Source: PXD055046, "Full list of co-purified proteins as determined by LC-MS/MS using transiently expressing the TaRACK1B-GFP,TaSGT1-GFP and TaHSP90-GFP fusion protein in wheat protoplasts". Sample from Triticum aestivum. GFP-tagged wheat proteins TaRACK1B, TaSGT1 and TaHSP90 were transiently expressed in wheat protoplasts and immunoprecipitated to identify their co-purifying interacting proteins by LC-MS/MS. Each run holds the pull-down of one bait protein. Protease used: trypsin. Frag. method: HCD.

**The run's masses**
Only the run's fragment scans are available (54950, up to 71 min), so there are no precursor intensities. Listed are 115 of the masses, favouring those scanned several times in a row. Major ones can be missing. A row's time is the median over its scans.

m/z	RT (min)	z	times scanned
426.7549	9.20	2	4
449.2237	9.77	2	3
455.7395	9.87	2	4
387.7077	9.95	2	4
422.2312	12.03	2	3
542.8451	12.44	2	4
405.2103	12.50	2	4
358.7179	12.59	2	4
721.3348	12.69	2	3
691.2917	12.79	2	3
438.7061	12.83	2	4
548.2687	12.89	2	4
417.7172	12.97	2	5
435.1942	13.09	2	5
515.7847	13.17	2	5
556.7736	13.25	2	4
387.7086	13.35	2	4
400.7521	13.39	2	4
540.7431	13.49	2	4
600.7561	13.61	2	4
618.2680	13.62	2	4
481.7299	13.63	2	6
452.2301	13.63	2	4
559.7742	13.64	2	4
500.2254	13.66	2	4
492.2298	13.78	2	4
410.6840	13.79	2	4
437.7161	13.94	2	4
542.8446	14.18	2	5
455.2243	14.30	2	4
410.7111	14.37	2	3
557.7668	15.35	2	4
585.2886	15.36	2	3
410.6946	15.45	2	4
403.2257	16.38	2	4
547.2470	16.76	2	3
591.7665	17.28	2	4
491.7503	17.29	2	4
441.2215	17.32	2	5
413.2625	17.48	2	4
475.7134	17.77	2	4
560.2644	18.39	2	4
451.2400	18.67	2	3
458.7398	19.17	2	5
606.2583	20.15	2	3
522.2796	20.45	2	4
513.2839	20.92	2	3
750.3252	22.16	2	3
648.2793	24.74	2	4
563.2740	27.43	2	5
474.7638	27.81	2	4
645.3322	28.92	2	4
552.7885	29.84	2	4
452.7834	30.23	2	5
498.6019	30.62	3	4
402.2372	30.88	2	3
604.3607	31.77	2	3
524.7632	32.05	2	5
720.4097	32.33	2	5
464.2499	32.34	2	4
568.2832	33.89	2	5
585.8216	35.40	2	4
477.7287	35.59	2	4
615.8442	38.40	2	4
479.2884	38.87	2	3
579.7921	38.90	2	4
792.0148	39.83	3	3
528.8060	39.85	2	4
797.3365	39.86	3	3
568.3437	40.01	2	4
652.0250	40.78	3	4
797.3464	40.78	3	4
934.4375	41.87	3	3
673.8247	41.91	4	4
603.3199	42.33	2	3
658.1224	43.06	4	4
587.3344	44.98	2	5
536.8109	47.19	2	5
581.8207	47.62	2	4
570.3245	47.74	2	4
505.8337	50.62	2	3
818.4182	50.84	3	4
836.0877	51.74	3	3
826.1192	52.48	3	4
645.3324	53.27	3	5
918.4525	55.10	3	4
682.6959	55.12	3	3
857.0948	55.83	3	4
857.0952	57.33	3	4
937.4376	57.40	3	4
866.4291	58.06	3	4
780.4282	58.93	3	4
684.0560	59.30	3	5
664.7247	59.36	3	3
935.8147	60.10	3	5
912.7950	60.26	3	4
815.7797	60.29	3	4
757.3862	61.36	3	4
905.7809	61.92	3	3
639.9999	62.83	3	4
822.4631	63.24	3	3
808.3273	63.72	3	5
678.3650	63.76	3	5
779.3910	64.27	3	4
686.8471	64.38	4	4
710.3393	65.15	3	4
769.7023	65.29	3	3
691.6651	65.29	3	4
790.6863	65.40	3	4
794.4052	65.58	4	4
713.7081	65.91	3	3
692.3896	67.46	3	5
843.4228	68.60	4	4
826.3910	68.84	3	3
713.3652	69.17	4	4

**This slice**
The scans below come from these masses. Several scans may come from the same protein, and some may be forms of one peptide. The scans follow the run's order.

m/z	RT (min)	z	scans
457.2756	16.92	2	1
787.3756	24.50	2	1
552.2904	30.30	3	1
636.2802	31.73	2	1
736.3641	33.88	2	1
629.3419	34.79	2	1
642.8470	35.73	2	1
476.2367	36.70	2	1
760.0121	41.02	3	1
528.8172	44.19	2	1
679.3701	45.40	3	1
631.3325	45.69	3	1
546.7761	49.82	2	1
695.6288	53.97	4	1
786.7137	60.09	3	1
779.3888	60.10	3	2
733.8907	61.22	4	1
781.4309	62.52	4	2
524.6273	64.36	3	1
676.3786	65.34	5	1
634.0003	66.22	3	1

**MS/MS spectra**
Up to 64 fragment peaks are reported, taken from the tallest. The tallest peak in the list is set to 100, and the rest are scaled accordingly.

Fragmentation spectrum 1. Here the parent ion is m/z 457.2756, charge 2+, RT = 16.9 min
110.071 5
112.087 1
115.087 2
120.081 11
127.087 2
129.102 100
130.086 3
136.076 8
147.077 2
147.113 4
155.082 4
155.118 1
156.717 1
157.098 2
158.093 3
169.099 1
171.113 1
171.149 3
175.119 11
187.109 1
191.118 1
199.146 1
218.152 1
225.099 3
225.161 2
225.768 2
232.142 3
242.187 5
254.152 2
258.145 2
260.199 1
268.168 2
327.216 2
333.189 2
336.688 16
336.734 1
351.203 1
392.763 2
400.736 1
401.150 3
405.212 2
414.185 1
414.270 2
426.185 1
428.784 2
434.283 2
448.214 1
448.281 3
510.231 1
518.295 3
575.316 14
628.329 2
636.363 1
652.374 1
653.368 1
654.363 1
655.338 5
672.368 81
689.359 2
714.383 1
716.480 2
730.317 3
Best candidate: unassigned

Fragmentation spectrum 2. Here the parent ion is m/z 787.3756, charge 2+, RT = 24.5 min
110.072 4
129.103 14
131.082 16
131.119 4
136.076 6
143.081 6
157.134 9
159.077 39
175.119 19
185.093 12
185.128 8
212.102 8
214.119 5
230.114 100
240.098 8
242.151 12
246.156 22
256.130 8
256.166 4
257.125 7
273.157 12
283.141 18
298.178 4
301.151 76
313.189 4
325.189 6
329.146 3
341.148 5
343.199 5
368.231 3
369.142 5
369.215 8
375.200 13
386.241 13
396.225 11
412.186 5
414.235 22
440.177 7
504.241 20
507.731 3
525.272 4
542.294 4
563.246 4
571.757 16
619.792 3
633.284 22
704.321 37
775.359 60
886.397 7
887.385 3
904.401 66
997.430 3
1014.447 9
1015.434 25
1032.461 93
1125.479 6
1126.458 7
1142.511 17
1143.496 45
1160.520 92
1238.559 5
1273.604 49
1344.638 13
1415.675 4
Best candidate: SAAALQQEAAEEEAR (0.99)
From: NAD(P)-binding domain-containing protein (CFC21_099233, A0A9R1LYL9)
Peak identities:
- a2, 131.082
- internal AA, 143.081
- internal AL-CO, 157.134
- b2, 159.077
- y1, 175.119
- internal AL, 185.128
- b3-H2O, 212.102
- internal AAA, 214.119
- b3, 230.114
- internal LQ, 242.151
- y2, 246.156
- internal AAL, 256.166
- internal QQ, 257.125
- a4, 273.157
- b4-H2O, 283.141
- b4, 301.151
- internal ALQ, 313.189
- internal QEA, 329.146
- y3, 375.200
- a5, 386.241
- b5-H2O, 396.225
- b5, 414.235
- y4, 504.241
- y9-H2O 2+, 507.731
- b6-NH3, 525.272
- b6, 542.294
- y10-H2O 2+, 571.757
- y5, 633.284
- y6, 704.321
- y7, 775.359
- y8-H2O, 886.397
- y8, 904.401
- y9-H2O, 1014.447
- y9-NH3, 1015.434
- y9, 1032.461
- y10-H2O, 1142.511
- y10-NH3, 1143.496
- y10, 1160.520
- y11, 1273.604
- y12, 1344.638
- y13, 1415.675

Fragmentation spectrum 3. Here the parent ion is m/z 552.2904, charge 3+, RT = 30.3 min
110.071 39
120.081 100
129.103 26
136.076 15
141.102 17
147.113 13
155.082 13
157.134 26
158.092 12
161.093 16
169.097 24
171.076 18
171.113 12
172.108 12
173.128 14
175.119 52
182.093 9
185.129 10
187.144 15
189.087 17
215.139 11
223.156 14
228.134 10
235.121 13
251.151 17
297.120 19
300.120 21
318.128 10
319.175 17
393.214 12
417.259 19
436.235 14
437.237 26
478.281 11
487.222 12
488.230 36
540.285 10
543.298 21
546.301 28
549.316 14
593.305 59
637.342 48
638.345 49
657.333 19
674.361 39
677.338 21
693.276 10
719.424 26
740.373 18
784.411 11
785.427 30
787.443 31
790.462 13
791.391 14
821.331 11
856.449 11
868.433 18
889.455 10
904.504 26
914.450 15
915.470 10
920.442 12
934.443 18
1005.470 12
Best candidate: HLNLDFQLQEGGRK (0.99)
From: Large ribosomal subunit protein uL6 alpha-beta domain-containing protein (CFC21_106478, A0A9R1N9M4)
Peak identities:
- immonium H, 110.071
- immonium F, 120.081
- y1-H2O, 129.103
- y1, 147.113
- y3-NH3 2+, 172.108
- a2, 223.156
- b2, 251.151
- y4, 417.259
- b4, 478.281
- y5, 546.301
- b5, 593.305
- y6-NH3, 657.333
- y6, 674.361
- b6, 740.373
- y7, 787.443
- b7, 868.433

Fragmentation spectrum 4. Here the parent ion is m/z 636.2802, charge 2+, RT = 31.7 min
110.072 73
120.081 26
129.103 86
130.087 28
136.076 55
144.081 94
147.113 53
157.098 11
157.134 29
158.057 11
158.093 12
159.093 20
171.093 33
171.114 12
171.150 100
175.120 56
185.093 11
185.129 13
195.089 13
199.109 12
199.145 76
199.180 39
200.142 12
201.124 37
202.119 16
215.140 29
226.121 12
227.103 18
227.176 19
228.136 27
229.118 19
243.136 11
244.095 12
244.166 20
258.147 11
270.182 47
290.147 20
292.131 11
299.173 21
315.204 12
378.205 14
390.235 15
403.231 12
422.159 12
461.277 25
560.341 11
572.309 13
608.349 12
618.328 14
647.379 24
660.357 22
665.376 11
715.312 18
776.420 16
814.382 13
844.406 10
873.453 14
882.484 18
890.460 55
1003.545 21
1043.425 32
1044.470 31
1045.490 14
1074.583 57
Best candidate: VEGGDVYFDDR (0.99)
From: Decapping nuclease (CFC21_007293, A0A9R1DDT6)
Peak identities:
- immonium F, 120.081
- immonium Y, 136.076
- y1-NH3, 158.093
- y1, 175.120
- a2, 201.124
- b2, 229.118
- a3, 258.147
- y2, 290.147
- y5, 715.312
- y6, 814.382
- y9, 1043.425
Likely also present: VVALNESVAGSVK/2 at m/z 636.86, with y1 147.113, b2 199.145, b3 270.182, y4 390.235, y6 560.341, y7 647.379, y8 776.420, y9 890.460, y10 1003.545, y11 1074.583

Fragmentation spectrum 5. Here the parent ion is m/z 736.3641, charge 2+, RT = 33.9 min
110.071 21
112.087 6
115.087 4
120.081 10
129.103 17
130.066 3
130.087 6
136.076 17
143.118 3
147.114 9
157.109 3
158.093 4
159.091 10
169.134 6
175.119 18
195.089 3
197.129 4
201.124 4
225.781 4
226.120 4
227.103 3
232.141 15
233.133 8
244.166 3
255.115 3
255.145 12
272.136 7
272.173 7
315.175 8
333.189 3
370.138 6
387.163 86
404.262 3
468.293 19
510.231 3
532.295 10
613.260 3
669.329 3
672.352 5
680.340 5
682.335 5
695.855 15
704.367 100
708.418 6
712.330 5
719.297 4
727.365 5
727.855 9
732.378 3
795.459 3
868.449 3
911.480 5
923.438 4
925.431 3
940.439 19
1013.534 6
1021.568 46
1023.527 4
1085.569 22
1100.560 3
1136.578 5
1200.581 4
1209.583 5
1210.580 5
Best candidate: RDDPEVIDM[Oxidation]LPR (0.99)
From: a variant or close relative of NAD(P)-binding domain-containing protein (CFC21_099233, A0A9R1LYL9)
Peak identities:
- immonium R-NH3, 112.087
- y1-H2O, 157.109
- y1-NH3, 158.093
- y1, 175.119
- y2-NH3, 255.145
- b2, 272.136
- y2, 272.173
- b3-NH3, 370.138
- b3, 387.163
- y4-CH4SO, 468.293
- y4, 532.295
- b5, 613.260
- prec-CH4SO 2+, 704.367
- b6, 712.330
- prec-H2O 2+, 727.365
- prec-NH3 2+, 727.855
- b8, 940.439
- y9-CH4SO, 1021.568
- y9, 1085.569

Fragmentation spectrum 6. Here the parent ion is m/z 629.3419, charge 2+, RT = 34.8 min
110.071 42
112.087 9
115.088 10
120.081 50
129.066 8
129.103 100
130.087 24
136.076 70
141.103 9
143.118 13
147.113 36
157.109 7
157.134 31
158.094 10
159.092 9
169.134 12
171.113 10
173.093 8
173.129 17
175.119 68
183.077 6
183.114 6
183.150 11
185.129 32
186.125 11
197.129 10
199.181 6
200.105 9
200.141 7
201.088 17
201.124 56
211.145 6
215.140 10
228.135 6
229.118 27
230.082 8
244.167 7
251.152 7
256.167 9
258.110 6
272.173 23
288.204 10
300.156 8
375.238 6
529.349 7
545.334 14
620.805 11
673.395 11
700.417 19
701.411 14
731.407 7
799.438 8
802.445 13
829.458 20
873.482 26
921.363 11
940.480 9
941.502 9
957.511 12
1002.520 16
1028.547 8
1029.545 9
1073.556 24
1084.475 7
Best candidate: ALAEAEQAVLSR (0.98)
From: NAD(P)-binding domain-containing protein (CFC21_099233, A0A9R1LYL9)
Peak identities:
- immonium R-NH3, 112.087
- y1-H2O, 157.109
- a2, 157.134
- y1-NH3, 158.094
- y1, 175.119
- b2, 185.129
- b3, 256.167
- y3, 375.238
- y5, 545.334
- y6, 673.395
- y7, 802.445
- y8, 873.482
- y9, 1002.520
- y10, 1073.556

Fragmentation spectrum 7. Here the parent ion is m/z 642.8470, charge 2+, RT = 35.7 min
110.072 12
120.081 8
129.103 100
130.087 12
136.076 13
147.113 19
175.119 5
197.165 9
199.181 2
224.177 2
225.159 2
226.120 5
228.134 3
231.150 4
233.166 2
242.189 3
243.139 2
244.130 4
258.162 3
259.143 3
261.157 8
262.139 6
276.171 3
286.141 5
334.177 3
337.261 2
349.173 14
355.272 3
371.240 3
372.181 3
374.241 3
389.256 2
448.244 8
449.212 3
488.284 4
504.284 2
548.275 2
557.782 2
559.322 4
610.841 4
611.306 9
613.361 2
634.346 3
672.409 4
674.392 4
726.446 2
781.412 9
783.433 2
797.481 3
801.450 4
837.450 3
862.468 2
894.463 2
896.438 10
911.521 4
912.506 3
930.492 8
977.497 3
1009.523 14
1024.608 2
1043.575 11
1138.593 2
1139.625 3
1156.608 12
Best candidate: KFLDGIYVSDK (0.99)
From: Large ribosomal subunit protein uL6 alpha-beta domain-containing protein (CFC21_106478, A0A9R1N9M4)
Peak identities:
- immonium F, 120.081
- y1-H2O, 129.103
- y1-NH3, 130.087
- immonium Y, 136.076
- y1, 147.113
- y2-H2O, 244.130
- b2-H2O, 258.162
- b2-NH3, 259.143
- y2, 262.139
- b2, 276.171
- internal LDG, 286.141
- internal GIY, 334.177
- y3, 349.173
- b3, 389.256
- y4, 448.244
- b4, 504.284
- y5, 611.306
- b6, 674.392
- y7, 781.412
- b7, 837.450
- y8, 896.438
- y9, 1009.523
- b10, 1138.593
Likely also present: KLIEELANLNK/2 at m/z 642.88, with b2 242.189, y2 261.157, b3 355.272, y3 374.241, y4 488.284, y5 559.322, b5 613.361, y6 672.409, b6 726.446, b7 797.481, y7 801.450, b8 911.521, y8 930.492, b9 1024.608, y9 1043.575

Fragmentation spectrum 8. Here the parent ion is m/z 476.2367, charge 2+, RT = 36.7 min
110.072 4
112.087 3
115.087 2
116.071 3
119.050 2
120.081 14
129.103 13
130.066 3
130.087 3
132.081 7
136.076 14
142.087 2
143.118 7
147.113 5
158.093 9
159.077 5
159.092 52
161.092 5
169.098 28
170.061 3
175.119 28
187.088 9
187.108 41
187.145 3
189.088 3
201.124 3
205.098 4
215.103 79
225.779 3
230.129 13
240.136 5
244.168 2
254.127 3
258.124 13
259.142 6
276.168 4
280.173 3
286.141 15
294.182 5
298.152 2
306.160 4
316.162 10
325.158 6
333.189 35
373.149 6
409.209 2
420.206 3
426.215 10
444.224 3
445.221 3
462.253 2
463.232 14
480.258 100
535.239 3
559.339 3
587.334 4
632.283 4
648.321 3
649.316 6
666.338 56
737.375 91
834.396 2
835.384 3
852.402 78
Best candidate: VDAWFGTR (0.99)
From: Large ribosomal subunit protein uL6 alpha-beta domain-containing protein (CFC21_106478, A0A9R1N9M4)
Peak identities:
- immonium R-NH3, 112.087
- immonium F, 120.081
- y1-NH3, 158.093
- internal GT, 159.077
- immonium W, 159.092
- y1, 175.119
- a2, 187.108
- internal FG, 205.098
- b2, 215.103
- internal AW-CO, 230.129
- internal AW, 258.124
- y2-NH3, 259.142
- y2, 276.168
- b3, 286.141
- y3-NH3, 316.162
- y5-NH3 2+, 325.158
- y3, 333.189
- internal DAW, 373.149
- y4-NH3, 463.232
- y4, 480.258
- y5-H2O, 648.321
- y5-NH3, 649.316
- y5, 666.338
- y6, 737.375
- y7-H2O, 834.396
- y7, 852.402

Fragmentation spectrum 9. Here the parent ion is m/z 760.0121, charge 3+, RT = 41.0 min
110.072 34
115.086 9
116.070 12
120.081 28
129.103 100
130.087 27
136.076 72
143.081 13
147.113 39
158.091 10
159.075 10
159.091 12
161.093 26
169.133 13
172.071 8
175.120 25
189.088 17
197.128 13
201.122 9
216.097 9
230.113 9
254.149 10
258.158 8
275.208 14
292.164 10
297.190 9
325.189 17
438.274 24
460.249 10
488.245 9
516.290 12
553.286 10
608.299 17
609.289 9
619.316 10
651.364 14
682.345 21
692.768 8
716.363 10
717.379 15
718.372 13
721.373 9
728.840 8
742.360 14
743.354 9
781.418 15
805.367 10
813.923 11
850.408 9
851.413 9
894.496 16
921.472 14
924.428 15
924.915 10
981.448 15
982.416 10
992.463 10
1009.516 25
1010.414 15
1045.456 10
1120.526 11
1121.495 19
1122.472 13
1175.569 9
Best candidate: unassigned

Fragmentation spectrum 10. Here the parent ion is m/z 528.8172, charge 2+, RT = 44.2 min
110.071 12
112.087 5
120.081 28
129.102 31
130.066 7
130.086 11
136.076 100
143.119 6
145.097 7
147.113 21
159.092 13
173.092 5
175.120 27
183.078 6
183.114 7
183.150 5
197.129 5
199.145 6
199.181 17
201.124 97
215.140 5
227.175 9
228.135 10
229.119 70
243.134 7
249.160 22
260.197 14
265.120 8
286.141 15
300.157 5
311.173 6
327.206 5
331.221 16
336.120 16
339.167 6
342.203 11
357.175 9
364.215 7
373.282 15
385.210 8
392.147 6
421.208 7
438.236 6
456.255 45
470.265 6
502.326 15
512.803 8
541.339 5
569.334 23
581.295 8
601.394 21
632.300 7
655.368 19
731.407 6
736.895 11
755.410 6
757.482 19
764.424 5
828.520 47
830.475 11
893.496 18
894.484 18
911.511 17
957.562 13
Best candidate: VEAGVVELLK (0.99)
From: Oxalate oxidase GF-3.8 (P26759)
Peak identities:
- y1-H2O, 129.102
- y1-NH3, 130.086
- y1, 147.113
- a2, 201.124
- internal AGV, 228.135
- b2, 229.119
- y2, 260.197
- b3, 300.157
- internal AGVV, 327.206
- b4-H2O, 339.167
- internal VEL, 342.203
- b4, 357.175
- y3, 373.282
- internal GVVE, 385.210
- b5-H2O, 438.236
- y4, 502.326
- y5, 601.394
- y7, 757.482
- y8, 828.520
- y9, 957.562

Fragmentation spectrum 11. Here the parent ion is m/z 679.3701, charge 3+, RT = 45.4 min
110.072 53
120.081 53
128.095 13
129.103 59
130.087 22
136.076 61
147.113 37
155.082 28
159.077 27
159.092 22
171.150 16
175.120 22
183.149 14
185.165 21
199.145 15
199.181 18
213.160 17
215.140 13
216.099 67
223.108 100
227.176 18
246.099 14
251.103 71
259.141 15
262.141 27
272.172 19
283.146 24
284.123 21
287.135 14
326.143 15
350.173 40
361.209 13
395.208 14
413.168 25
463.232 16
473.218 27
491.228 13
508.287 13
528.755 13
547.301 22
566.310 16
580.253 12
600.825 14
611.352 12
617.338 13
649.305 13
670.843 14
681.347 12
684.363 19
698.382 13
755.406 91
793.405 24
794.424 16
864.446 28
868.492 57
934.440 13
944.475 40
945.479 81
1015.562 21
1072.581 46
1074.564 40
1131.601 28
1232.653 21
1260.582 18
Best candidate: SYVVILETGPLADTSQSKK (0.99)
From: NAD(P)-binding domain-containing protein (CFC21_099233, A0A9R1LYL9)
Peak identities:
- y1-H2O, 129.103
- y1-NH3, 130.087
- immonium Y, 136.076
- y1, 147.113
- a2, 223.108
- b2, 251.103
- b3, 350.173
- y11 2+, 566.310
- y13 2+, 681.347
- y7, 793.405
- y15 2+, 794.424
- y8, 864.446
- b18 2+, 945.479
- y10, 1074.564
- y11, 1131.601
- y12, 1232.653

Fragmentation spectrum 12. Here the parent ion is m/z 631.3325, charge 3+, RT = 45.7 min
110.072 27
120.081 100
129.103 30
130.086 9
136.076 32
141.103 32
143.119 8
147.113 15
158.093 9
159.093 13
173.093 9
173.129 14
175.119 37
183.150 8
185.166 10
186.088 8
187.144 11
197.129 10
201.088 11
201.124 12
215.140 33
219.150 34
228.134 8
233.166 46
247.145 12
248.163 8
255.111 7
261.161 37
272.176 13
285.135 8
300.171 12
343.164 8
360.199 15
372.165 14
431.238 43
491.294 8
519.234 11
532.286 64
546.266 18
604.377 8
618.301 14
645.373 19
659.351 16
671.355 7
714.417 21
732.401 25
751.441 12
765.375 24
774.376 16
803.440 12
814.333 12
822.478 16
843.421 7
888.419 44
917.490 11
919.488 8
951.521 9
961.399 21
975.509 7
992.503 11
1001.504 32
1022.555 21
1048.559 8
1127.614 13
Best candidate: FVYAHFPINASITAANR (0.99)
From: Large ribosomal subunit protein uL6 alpha-beta domain-containing protein (CFC21_106478, A0A9R1N9M4)
Peak identities:
- immonium H, 110.072
- immonium F, 120.081
- immonium Y, 136.076
- y1-NH3, 158.093
- internal TA, 173.093
- internal SI-CO, 173.129
- y1, 175.119
- internal NA, 186.088
- internal IT-CO, 187.144
- internal IT-H2O, 197.129
- internal SI, 201.124
- internal IT, 215.140
- a2, 219.150
- internal IN, 228.134
- b2, 247.145
- internal HF, 285.135
- y3, 360.199
- internal YAH, 372.165
- y4, 431.238
- internal YAHF, 519.234
- y5, 532.286
- b5, 618.301
- y6, 645.373
- y7, 732.401
- b6, 765.375
- y8, 803.440
- y9, 917.490
- b8, 975.509
- y11, 1127.614

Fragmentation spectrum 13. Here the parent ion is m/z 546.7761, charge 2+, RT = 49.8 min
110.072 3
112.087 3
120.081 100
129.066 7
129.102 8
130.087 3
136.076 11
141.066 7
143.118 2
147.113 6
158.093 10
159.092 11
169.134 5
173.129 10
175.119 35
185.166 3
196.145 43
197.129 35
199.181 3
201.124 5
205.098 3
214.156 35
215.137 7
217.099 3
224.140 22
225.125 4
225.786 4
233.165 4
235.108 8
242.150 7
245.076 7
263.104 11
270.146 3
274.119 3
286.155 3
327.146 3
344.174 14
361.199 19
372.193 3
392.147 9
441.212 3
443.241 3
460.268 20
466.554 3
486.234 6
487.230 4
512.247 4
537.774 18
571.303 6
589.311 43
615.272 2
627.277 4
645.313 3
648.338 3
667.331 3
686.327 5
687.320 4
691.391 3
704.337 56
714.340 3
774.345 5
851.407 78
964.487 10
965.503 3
Best candidate: QLFDEVWR (0.99)
From: NAD(P)-binding domain-containing protein (CFC21_099233, A0A9R1LYL9)
Peak identities:
- immonium R-NH3, 112.087
- immonium F, 120.081
- y1-NH3, 158.093
- immonium W, 159.092
- y1, 175.119
- a2, 214.156
- b2-H2O, 224.140
- b2-NH3, 225.125
- internal FD-CO, 235.108
- b2, 242.150
- internal DE, 245.076
- internal FD, 263.104
- y4-H2O 2+, 286.155
- y2-NH3, 344.174
- y2, 361.199
- b3-NH3, 372.193
- internal FDE, 392.147
- y3-NH3, 443.241
- y3, 460.268
- b4-H2O, 486.234
- prec-H2O 2+, 537.774
- y4-H2O, 571.303
- y4, 589.311
- y5-H2O, 686.327
- y5, 704.337
- b6-H2O, 714.340
- y6, 851.407
- y7, 964.487

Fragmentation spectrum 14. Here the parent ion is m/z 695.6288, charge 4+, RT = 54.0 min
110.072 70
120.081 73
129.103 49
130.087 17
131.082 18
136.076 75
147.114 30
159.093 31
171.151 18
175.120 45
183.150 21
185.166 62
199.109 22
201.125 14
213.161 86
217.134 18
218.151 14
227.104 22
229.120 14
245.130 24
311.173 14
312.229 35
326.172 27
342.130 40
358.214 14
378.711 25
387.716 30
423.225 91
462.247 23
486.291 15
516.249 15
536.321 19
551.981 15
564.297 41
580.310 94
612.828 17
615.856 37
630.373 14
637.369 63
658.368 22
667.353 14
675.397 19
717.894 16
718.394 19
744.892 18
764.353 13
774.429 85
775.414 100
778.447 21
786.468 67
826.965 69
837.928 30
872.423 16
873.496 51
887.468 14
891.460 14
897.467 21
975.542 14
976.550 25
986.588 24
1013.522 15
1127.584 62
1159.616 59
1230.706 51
Best candidate: SAFRPVKPEDPPLDPFLVHTFTIR (0.99)
From: NAD(P)-binding domain-containing protein (CFC21_099233, A0A9R1LYL9)
Peak identities:
- immonium H, 110.072
- immonium F, 120.081
- a2, 131.082
- y1, 175.120
- internal LV-CO, 185.166
- internal PE-CO, 199.109
- internal LD-CO, 201.125
- internal LV, 213.161
- internal PF-CO, 217.134
- internal PE, 227.104
- internal LD, 229.120
- internal PF, 245.130
- internal PLD, 326.172
- internal PED, 342.130
- internal PFL, 358.214
- y6-H2O 2+, 378.711
- y6 2+, 387.716
- internal DPPL, 423.225
- b4, 462.247
- y4, 536.321
- b10 2+, 564.297
- b11 2+, 612.828
- y10 2+, 615.856
- a6, 630.373
- y5, 637.369
- b6, 658.368
- b13 2+, 717.894
- b13 2+ iso1, 718.394
- y6, 774.429
- b14 2+, 775.414
- y13 2+, 778.447
- b7, 786.468
- y14 2+, 826.965
- y7, 873.496
- b16 2+, 897.467
- y8, 986.588
- b10, 1127.584
- y10, 1230.706

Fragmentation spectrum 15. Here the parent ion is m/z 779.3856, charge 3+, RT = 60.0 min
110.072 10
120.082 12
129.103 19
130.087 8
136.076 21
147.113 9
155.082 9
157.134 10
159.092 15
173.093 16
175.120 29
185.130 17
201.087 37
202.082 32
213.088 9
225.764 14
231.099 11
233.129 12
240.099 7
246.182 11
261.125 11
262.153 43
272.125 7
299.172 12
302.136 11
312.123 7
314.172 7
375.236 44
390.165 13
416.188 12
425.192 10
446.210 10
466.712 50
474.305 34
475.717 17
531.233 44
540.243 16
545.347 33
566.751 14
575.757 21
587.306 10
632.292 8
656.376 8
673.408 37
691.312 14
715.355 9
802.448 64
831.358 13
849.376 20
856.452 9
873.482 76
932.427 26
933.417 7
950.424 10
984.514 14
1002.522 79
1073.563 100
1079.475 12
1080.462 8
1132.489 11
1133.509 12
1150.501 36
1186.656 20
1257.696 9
Against scan 6, this peptide measures about 1078.47 Da heavier. The peaks in common include scan 6's y1, y3, y5, y6, y7, y8, y9 and y10.
Best candidate: LGQM[Oxidation]SSASATEALAEAEQAVLSR (0.99)
From: NAD(P)-binding domain-containing protein (CFC21_099233, A0A9R1LYL9)
Peak identities:
- internal AT-H2O, 155.082
- internal AL-CO, 157.134
- internal AT, 173.093
- y1, 175.120
- internal AL, 185.130
- internal EA, 201.087
- internal TE-H2O, 213.088
- internal TE, 231.099
- y2, 262.153
- internal AEA, 272.125
- b3, 299.172
- internal ATE, 302.136
- internal EAL, 314.172
- y3, 375.236
- b4, 446.210
- y4, 474.305
- y5, 545.347
- y6-NH3, 656.376
- y6, 673.408
- b7, 691.312
- y7, 802.448
- b9-H2O, 831.358
- b9, 849.376
- y8-NH3, 856.452
- y8, 873.482
- b10-H2O, 932.427
- b10, 950.424
- y9-H2O, 984.514
- y9, 1002.522
- y10, 1073.563
- b11, 1079.475
- b12-H2O, 1132.489
- b12, 1150.501
- y11, 1186.656
- y12, 1257.696

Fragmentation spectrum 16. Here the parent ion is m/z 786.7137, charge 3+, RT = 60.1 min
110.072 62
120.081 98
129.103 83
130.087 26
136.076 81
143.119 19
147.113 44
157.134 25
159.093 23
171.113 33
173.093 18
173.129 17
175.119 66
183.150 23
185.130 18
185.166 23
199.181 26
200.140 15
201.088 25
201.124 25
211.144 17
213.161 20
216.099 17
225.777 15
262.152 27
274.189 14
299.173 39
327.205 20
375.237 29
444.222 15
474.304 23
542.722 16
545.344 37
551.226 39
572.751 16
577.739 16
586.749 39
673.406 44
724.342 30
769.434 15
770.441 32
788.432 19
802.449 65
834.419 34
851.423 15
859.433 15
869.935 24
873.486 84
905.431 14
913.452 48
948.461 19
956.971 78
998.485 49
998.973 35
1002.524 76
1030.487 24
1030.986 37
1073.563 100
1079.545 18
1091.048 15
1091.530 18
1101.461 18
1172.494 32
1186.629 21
Compared with scan 15, this peptide measures about 21.98 Da heavier. Shared peaks include that scan's y3, y4, y5, y6, y7, y8, y9 and y10. Moved by the same mass: that scan's b11 to 1101.461, b12 to 1172.494.
Best candidate: LGQM[Oxidation]SSASATEALAEAEQAVLSR and a sodium ion in place of a proton (+21.982 Da), position not fixed by the fragments (0.90)
From: NAD(P)-binding domain-containing protein (CFC21_099233, A0A9R1LYL9)
Peak identities:
- a2, 143.119
- internal AL-CO, 157.134
- b2, 171.113
- internal AT, 173.093
- internal LS-CO, 173.129
- y1, 175.119
- internal AL, 185.130
- internal VL-CO, 185.166
- internal AE, 201.088
- internal LS, 201.124
- internal VL, 213.161
- y2, 262.152
- b3, 299.173
- y3, 375.237
- y4, 474.304
- y5, 545.344
- y6, 673.406
- y7, 802.449
- y16 2+, 834.419
- y17 2+, 869.935
- y8, 873.486
- y18 2+, 913.452
- y19-NH3 2+, 948.461
- y19 2+, 956.971
- y20-CH4SO 2+, 998.485
- y9, 1002.524
- y20 2+, 1030.487
- y20 2+ iso1, 1030.986
- y10, 1073.563
- b11, 1101.461
- b12, 1172.494

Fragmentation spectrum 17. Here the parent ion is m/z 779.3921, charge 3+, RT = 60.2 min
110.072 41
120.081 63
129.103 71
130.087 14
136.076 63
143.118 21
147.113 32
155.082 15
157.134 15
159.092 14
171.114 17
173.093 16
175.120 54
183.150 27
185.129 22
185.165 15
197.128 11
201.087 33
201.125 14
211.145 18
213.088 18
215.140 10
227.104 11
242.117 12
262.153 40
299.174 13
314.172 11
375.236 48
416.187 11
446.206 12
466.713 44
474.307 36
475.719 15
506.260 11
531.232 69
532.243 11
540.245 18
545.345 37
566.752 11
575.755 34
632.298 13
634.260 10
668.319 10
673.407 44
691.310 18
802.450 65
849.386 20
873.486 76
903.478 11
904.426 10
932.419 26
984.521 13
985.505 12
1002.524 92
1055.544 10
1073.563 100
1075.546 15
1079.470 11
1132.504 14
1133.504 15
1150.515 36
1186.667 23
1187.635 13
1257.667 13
The same precursor as scan 15 and at about the same time. Recurring here: scan 15's y4, y5, y6, y7, y8, y9, y10 and y11.
Best candidate: LGQM[Oxidation]SSASATEALAEAEQAVLSR (0.90)
From: NAD(P)-binding domain-containing protein (CFC21_099233, A0A9R1LYL9)
Peak identities:
- a2, 143.118
- internal AT-H2O, 155.082
- internal AL-CO, 157.134
- b2, 171.114
- internal AT, 173.093
- y1, 175.120
- internal AL, 185.129
- internal EA, 201.087
- internal LS, 201.125
- y2, 262.153
- b3, 299.174
- internal EAL, 314.172
- y3, 375.236
- b4, 446.206
- y4, 474.307
- y5, 545.345
- y6, 673.407
- b7, 691.310
- y7, 802.450
- b9, 849.386
- y8, 873.486
- b10-H2O, 932.419
- y9-H2O, 984.521
- y9-NH3, 985.505
- y9, 1002.524
- y10-H2O, 1055.544
- y10, 1073.563
- b11, 1079.470
- b12-H2O, 1132.504
- b12-NH3, 1133.504
- b12, 1150.515
- y11, 1186.667
- y12, 1257.667

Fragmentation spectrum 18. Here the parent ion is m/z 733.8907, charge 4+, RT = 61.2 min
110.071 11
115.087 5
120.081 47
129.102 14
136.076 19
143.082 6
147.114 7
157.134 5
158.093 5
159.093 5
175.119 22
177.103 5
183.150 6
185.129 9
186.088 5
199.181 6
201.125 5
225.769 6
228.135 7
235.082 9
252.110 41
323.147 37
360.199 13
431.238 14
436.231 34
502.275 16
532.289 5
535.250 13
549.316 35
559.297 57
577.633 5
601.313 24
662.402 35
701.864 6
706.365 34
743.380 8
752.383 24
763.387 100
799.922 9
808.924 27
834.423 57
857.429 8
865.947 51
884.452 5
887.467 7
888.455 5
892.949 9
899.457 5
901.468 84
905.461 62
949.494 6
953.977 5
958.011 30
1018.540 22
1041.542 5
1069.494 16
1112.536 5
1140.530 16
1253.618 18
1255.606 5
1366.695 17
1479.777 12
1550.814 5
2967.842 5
Best candidate: NHAIILPDADRDATLNALIAAGFGAAGQR (0.99)
From: methylmalonate-semialdehyde dehydrogenase (CoA acylating) (LOC543101, A0A3B6CDE3)
Peak identities:
- immonium H, 110.071
- internal AA-CO, 115.087
- immonium F, 120.081
- internal AA, 143.082
- internal AI-CO, 157.134
- y1-NH3, 158.093
- y1, 175.119
- internal AI, 185.129
- internal NA, 186.088
- internal LN, 228.135
- b2-NH3, 235.082
- b2, 252.110
- b3, 323.147
- y3, 360.199
- y4, 431.238
- b4, 436.231
- y5, 502.275
- b5-NH3, 532.289
- b5, 549.316
- y6, 559.297
- b16 3+, 577.633
- b17 3+, 601.313
- b6, 662.402
- b13 2+, 701.864
- y7, 706.365
- b14-H2O 2+, 743.380
- b14 2+, 752.383
- y8, 763.387
- b15-H2O 2+, 799.922
- b15 2+, 808.924
- y9, 834.423
- b16-NH3 2+, 857.429
- b16 2+, 865.947
- b17-NH3 2+, 892.949
- b17 2+, 901.468
- y10, 905.461
- b18-NH3 2+, 949.494
- b18 2+, 958.011
- y11, 1018.540

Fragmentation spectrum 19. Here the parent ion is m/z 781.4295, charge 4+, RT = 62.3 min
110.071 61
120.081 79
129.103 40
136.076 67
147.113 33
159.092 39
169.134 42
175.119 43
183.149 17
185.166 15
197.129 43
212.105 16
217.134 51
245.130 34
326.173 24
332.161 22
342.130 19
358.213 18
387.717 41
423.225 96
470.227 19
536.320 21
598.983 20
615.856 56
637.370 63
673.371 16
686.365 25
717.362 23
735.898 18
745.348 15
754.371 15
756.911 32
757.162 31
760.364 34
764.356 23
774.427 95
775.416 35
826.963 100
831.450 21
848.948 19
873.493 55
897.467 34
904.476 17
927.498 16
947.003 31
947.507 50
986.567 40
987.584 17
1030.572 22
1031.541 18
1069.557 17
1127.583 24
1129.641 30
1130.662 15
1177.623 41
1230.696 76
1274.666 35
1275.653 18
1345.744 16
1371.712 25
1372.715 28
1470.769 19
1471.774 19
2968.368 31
Against scan 14, this peptide measures about 343.20 Da heavier. Recurring here: scan 14's y5, y6, y6 2+, y7, y8, y10, y10 2+ and y14 2+. Moved by the same mass, divided by the ion's charge: scan 14's b10 to 1470.769 (b13 here), b10 2+ to 735.898 (b13 2+ here), b14 2+ to 947.003 (b17 2+ here).
Best candidate: VPFSAFRPVKPEDPPLDPFLVHTFTIR (0.90)
From: NAD(P)-binding domain-containing protein (CFC21_099233, A0A9R1LYL9)
Peak identities:
- immonium H, 110.071
- immonium F, 120.081
- a2, 169.134
- y1, 175.119
- b2, 197.129
- internal PF-CO, 217.134
- internal PF, 245.130
- internal PLD, 326.173
- internal PFS, 332.161
- internal PED, 342.130
- internal PFL, 358.213
- y6 2+, 387.717
- internal DPPL, 423.225
- internal KPED, 470.227
- y4, 536.320
- y10 2+, 615.856
- y5, 637.370
- y11 2+, 673.371
- b13 2+, 735.898
- y6, 774.427
- b14-H2O 2+, 775.416
- y14 2+, 826.963
- y7, 873.493
- b17 2+, 947.003
- b17 2+ iso1, 947.507
- y8, 986.567
- b10, 1129.641
- y10, 1230.696
- y11, 1345.744
- b13, 1470.769
- b13 iso1, 1471.774

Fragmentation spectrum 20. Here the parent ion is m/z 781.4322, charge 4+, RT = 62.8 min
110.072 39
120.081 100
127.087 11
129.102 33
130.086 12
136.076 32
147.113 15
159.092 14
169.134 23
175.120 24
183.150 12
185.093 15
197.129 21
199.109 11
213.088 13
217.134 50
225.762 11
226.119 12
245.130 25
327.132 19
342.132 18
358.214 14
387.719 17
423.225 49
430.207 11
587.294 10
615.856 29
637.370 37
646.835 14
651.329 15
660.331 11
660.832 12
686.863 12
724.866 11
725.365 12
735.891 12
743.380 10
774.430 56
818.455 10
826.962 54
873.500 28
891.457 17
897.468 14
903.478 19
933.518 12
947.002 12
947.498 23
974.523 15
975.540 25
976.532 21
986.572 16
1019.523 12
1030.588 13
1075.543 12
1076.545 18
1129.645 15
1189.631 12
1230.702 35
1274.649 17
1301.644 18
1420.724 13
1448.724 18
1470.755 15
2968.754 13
Same precursor as scan 19. Shared peaks include that scan's y5, y6, y6 2+, y7, y8, y10, y10 2+ and y14 2+.
Best candidate: VPFSAFRPVKPEDPPLDPFLVHTFTIR (0.90)
From: NAD(P)-binding domain-containing protein (CFC21_099233, A0A9R1LYL9)
Peak identities:
- immonium H, 110.072
- immonium F, 120.081
- a2, 169.134
- y1, 175.120
- internal DP-CO, 185.093
- b2, 197.129
- internal DP, 213.088
- internal PF-CO, 217.134
- internal PF, 245.130
- internal PED, 342.132
- internal PFL, 358.214
- y6 2+, 387.719
- internal DPPL, 423.225
- y10 2+, 615.856
- y5, 637.370
- b13 2+, 735.891
- y6, 774.430
- y14-NH3 2+, 818.455
- y14 2+, 826.962
- y7, 873.500
- b17 2+, 947.002
- b17 2+ iso1, 947.498
- y8, 986.572
- b10, 1129.645
- y10, 1230.702
- b13, 1470.755

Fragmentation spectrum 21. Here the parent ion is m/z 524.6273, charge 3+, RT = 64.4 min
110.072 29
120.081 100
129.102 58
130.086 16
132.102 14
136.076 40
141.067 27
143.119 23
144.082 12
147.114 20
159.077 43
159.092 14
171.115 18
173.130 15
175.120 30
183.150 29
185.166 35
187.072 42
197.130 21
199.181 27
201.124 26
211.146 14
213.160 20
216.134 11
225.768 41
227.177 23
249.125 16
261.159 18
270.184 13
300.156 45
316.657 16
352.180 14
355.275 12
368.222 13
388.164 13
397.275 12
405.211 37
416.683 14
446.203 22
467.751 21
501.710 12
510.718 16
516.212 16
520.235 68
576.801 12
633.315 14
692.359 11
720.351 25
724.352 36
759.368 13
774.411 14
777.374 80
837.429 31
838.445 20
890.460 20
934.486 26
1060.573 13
Best candidate: GELLVGILGSLDSGNK (0.99)
From: Oxalate oxidase GF-3.8 (P26759)
Peak identities:
- y1-H2O, 129.102
- y1-NH3, 130.086
- y1, 147.114
- a2, 159.077
- b2, 187.072
- y2, 261.159
- internal LVG, 270.184
- b3, 300.156
- y4, 405.211
- y5, 520.235
- y6, 633.315
- y7, 720.351
- y8-H2O, 759.368
- y8, 777.374
- y9, 890.460
- y11, 1060.573

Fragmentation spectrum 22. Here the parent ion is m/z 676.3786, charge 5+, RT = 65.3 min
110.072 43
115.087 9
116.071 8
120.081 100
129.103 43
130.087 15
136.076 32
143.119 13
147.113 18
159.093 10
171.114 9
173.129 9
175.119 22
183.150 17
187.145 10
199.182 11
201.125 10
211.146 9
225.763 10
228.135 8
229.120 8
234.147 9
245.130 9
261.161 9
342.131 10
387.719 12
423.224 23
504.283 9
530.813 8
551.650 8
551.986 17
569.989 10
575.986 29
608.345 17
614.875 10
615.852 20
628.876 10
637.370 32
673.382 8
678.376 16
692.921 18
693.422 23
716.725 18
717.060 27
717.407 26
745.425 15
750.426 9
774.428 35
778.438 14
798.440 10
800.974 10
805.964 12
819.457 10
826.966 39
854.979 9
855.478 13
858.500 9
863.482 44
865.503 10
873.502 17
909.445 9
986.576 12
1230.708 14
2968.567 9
Compared with scan 20, this peptide measures about 255.16 Da heavier. Recurring here: that scan's y5, y6, y6 2+, y7, y8, y10, y10 2+ and y14 2+. Moved by the same mass, divided by the ion's charge: scan 20's b13 2+ to 863.482 (b15 2+ here).
Best candidate: VRVPFSAFRPVKPEDPPLDPFLVHTFTIR (0.90)
From: NAD(P)-binding domain-containing protein (CFC21_099233, A0A9R1LYL9)
Peak identities:
- immonium H, 110.072
- b2-NH3 2+, 120.081
- y1, 175.119
- internal PL-CO, 183.150
- internal LD-CO, 201.125
- internal PL, 211.146
- internal LD, 229.120
- internal PF, 245.130
- internal FL, 261.161
- internal PED, 342.131
- y6 2+, 387.719
- internal DPPL, 423.224
- b9 2+, 530.813
- y14 3+, 551.650
- b15 3+, 575.986
- b16 3+, 608.345
- y10 2+, 615.852
- b11 2+, 628.876
- y5, 637.370
- y11 2+, 673.382
- b18 3+, 678.376
- b12 2+, 692.921
- b12 2+ iso1, 693.422
- b19 3+, 716.725
- b19 3+ iso1, 717.060
- y6, 774.428
- y13 2+, 778.438
- b14 2+, 805.964
- y14 2+, 826.966
- b15-NH3 2+, 854.979
- y7-H2O, 855.478
- b15 2+, 863.482
- y7, 873.502
- y8, 986.576
- y10, 1230.708

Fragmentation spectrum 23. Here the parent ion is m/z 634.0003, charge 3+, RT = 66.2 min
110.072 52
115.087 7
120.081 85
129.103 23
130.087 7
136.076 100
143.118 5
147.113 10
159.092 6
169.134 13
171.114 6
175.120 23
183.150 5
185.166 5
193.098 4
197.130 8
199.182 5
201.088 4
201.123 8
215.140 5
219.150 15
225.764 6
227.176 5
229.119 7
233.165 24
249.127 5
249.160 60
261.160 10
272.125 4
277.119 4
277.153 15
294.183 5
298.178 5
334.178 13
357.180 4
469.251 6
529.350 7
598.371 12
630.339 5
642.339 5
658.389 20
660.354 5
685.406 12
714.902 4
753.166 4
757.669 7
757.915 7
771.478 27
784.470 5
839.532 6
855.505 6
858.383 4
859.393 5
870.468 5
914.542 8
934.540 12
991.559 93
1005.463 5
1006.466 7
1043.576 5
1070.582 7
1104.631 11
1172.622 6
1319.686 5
Best candidate: AASLDLDEVMAVSPVGLGR (0.90)
From: NAD(P)-binding domain-containing protein (CFC21_099233, A0A9R1LYL9)
Peak identities:
- a2, 115.087
- y1, 175.120
- y6, 598.371
- y7, 685.406
- y8, 784.470
- y9, 855.505
- y17-H2O 2+, 870.468
Likely also present: YLGYLEQLLR/2 at m/z 634.36, with b2 277.153, b3 334.178, y4 529.350, y5 658.389, y6 771.478, y7 934.540, y8 991.559

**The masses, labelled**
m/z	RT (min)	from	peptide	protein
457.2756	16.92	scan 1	unknown	-
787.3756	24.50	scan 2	SAAALQQEAAEEEAR	NAD(P)-binding domain-containing protein (A0A9R1LYL9)
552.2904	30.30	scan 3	HLNLDFQLQEGGRK	Large ribosomal subunit protein uL6 alpha-beta domain-containing protein (A0A9R1N9M4)
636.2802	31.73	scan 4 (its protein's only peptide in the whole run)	VEGGDVYFDDR	Decapping nuclease (A0A9R1DDT6) (rests on one peptide)
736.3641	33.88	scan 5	RDDPEVIDM[Oxidation]LPR	a variant or close relative of NAD(P)-binding domain-containing protein (A0A9R1LYL9)
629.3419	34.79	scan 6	ALAEAEQAVLSR	NAD(P)-binding domain-containing protein (A0A9R1LYL9)
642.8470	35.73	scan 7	KFLDGIYVSDK	Large ribosomal subunit protein uL6 alpha-beta domain-containing protein (A0A9R1N9M4)
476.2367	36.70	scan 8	VDAWFGTR	Large ribosomal subunit protein uL6 alpha-beta domain-containing protein (A0A9R1N9M4)
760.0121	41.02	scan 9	unknown	-
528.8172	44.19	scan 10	VEAGVVELLK	Oxalate oxidase GF-3.8 (P26759)
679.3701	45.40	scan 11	SYVVILETGPLADTSQSKK	NAD(P)-binding domain-containing protein (A0A9R1LYL9)
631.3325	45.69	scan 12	FVYAHFPINASITAANR	Large ribosomal subunit protein uL6 alpha-beta domain-containing protein (A0A9R1N9M4)
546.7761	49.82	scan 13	QLFDEVWR	NAD(P)-binding domain-containing protein (A0A9R1LYL9)
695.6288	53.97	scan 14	SAFRPVKPEDPPLDPFLVHTFTIR	NAD(P)-binding domain-containing protein (A0A9R1LYL9)
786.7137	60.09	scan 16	LGQM[Oxidation]SSASATEALAEAEQAVLSR with a sodium ion in place of a proton (+21.982 Da) (unlocalised)	NAD(P)-binding domain-containing protein (A0A9R1LYL9)
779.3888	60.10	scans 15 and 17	LGQM[Oxidation]SSASATEALAEAEQAVLSR	NAD(P)-binding domain-containing protein (A0A9R1LYL9)
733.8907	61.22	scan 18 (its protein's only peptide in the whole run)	NHAIILPDADRDATLNALIAAGFGAAGQR	methylmalonate-semialdehyde dehydrogenase (CoA acylating) (A0A3B6CDE3) (rests on one peptide)
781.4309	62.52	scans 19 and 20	VPFSAFRPVKPEDPPLDPFLVHTFTIR	NAD(P)-binding domain-containing protein (A0A9R1LYL9)
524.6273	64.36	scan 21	GELLVGILGSLDSGNK	Oxalate oxidase GF-3.8 (P26759)
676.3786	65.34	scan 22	VRVPFSAFRPVKPEDPPLDPFLVHTFTIR	NAD(P)-binding domain-containing protein (A0A9R1LYL9)
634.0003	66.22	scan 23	AASLDLDEVMAVSPVGLGR	NAD(P)-binding domain-containing protein (A0A9R1LYL9)

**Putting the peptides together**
- Scans 2, 5, 6, 11, 13, 14, 15, 16, 17, 19, 20, 22 and 23: 10 peptides of NAD(P)-binding domain-containing protein (CFC21_099233, A0A9R1LYL9) or of its close relatives.
- Scans 3, 7, 8 and 12: 4 peptides of Large ribosomal subunit protein uL6 alpha-beta domain-containing protein (CFC21_106478, A0A9R1N9M4). These scans cover residues 116-129, 132-139, 169-185 and 249-259 of its 265 residues.
- Scans 10 and 21: 2 peptides of Oxalate oxidase GF-3.8 (P26759). These scans cover residues 125-140 and 208-217 of its 224 residues.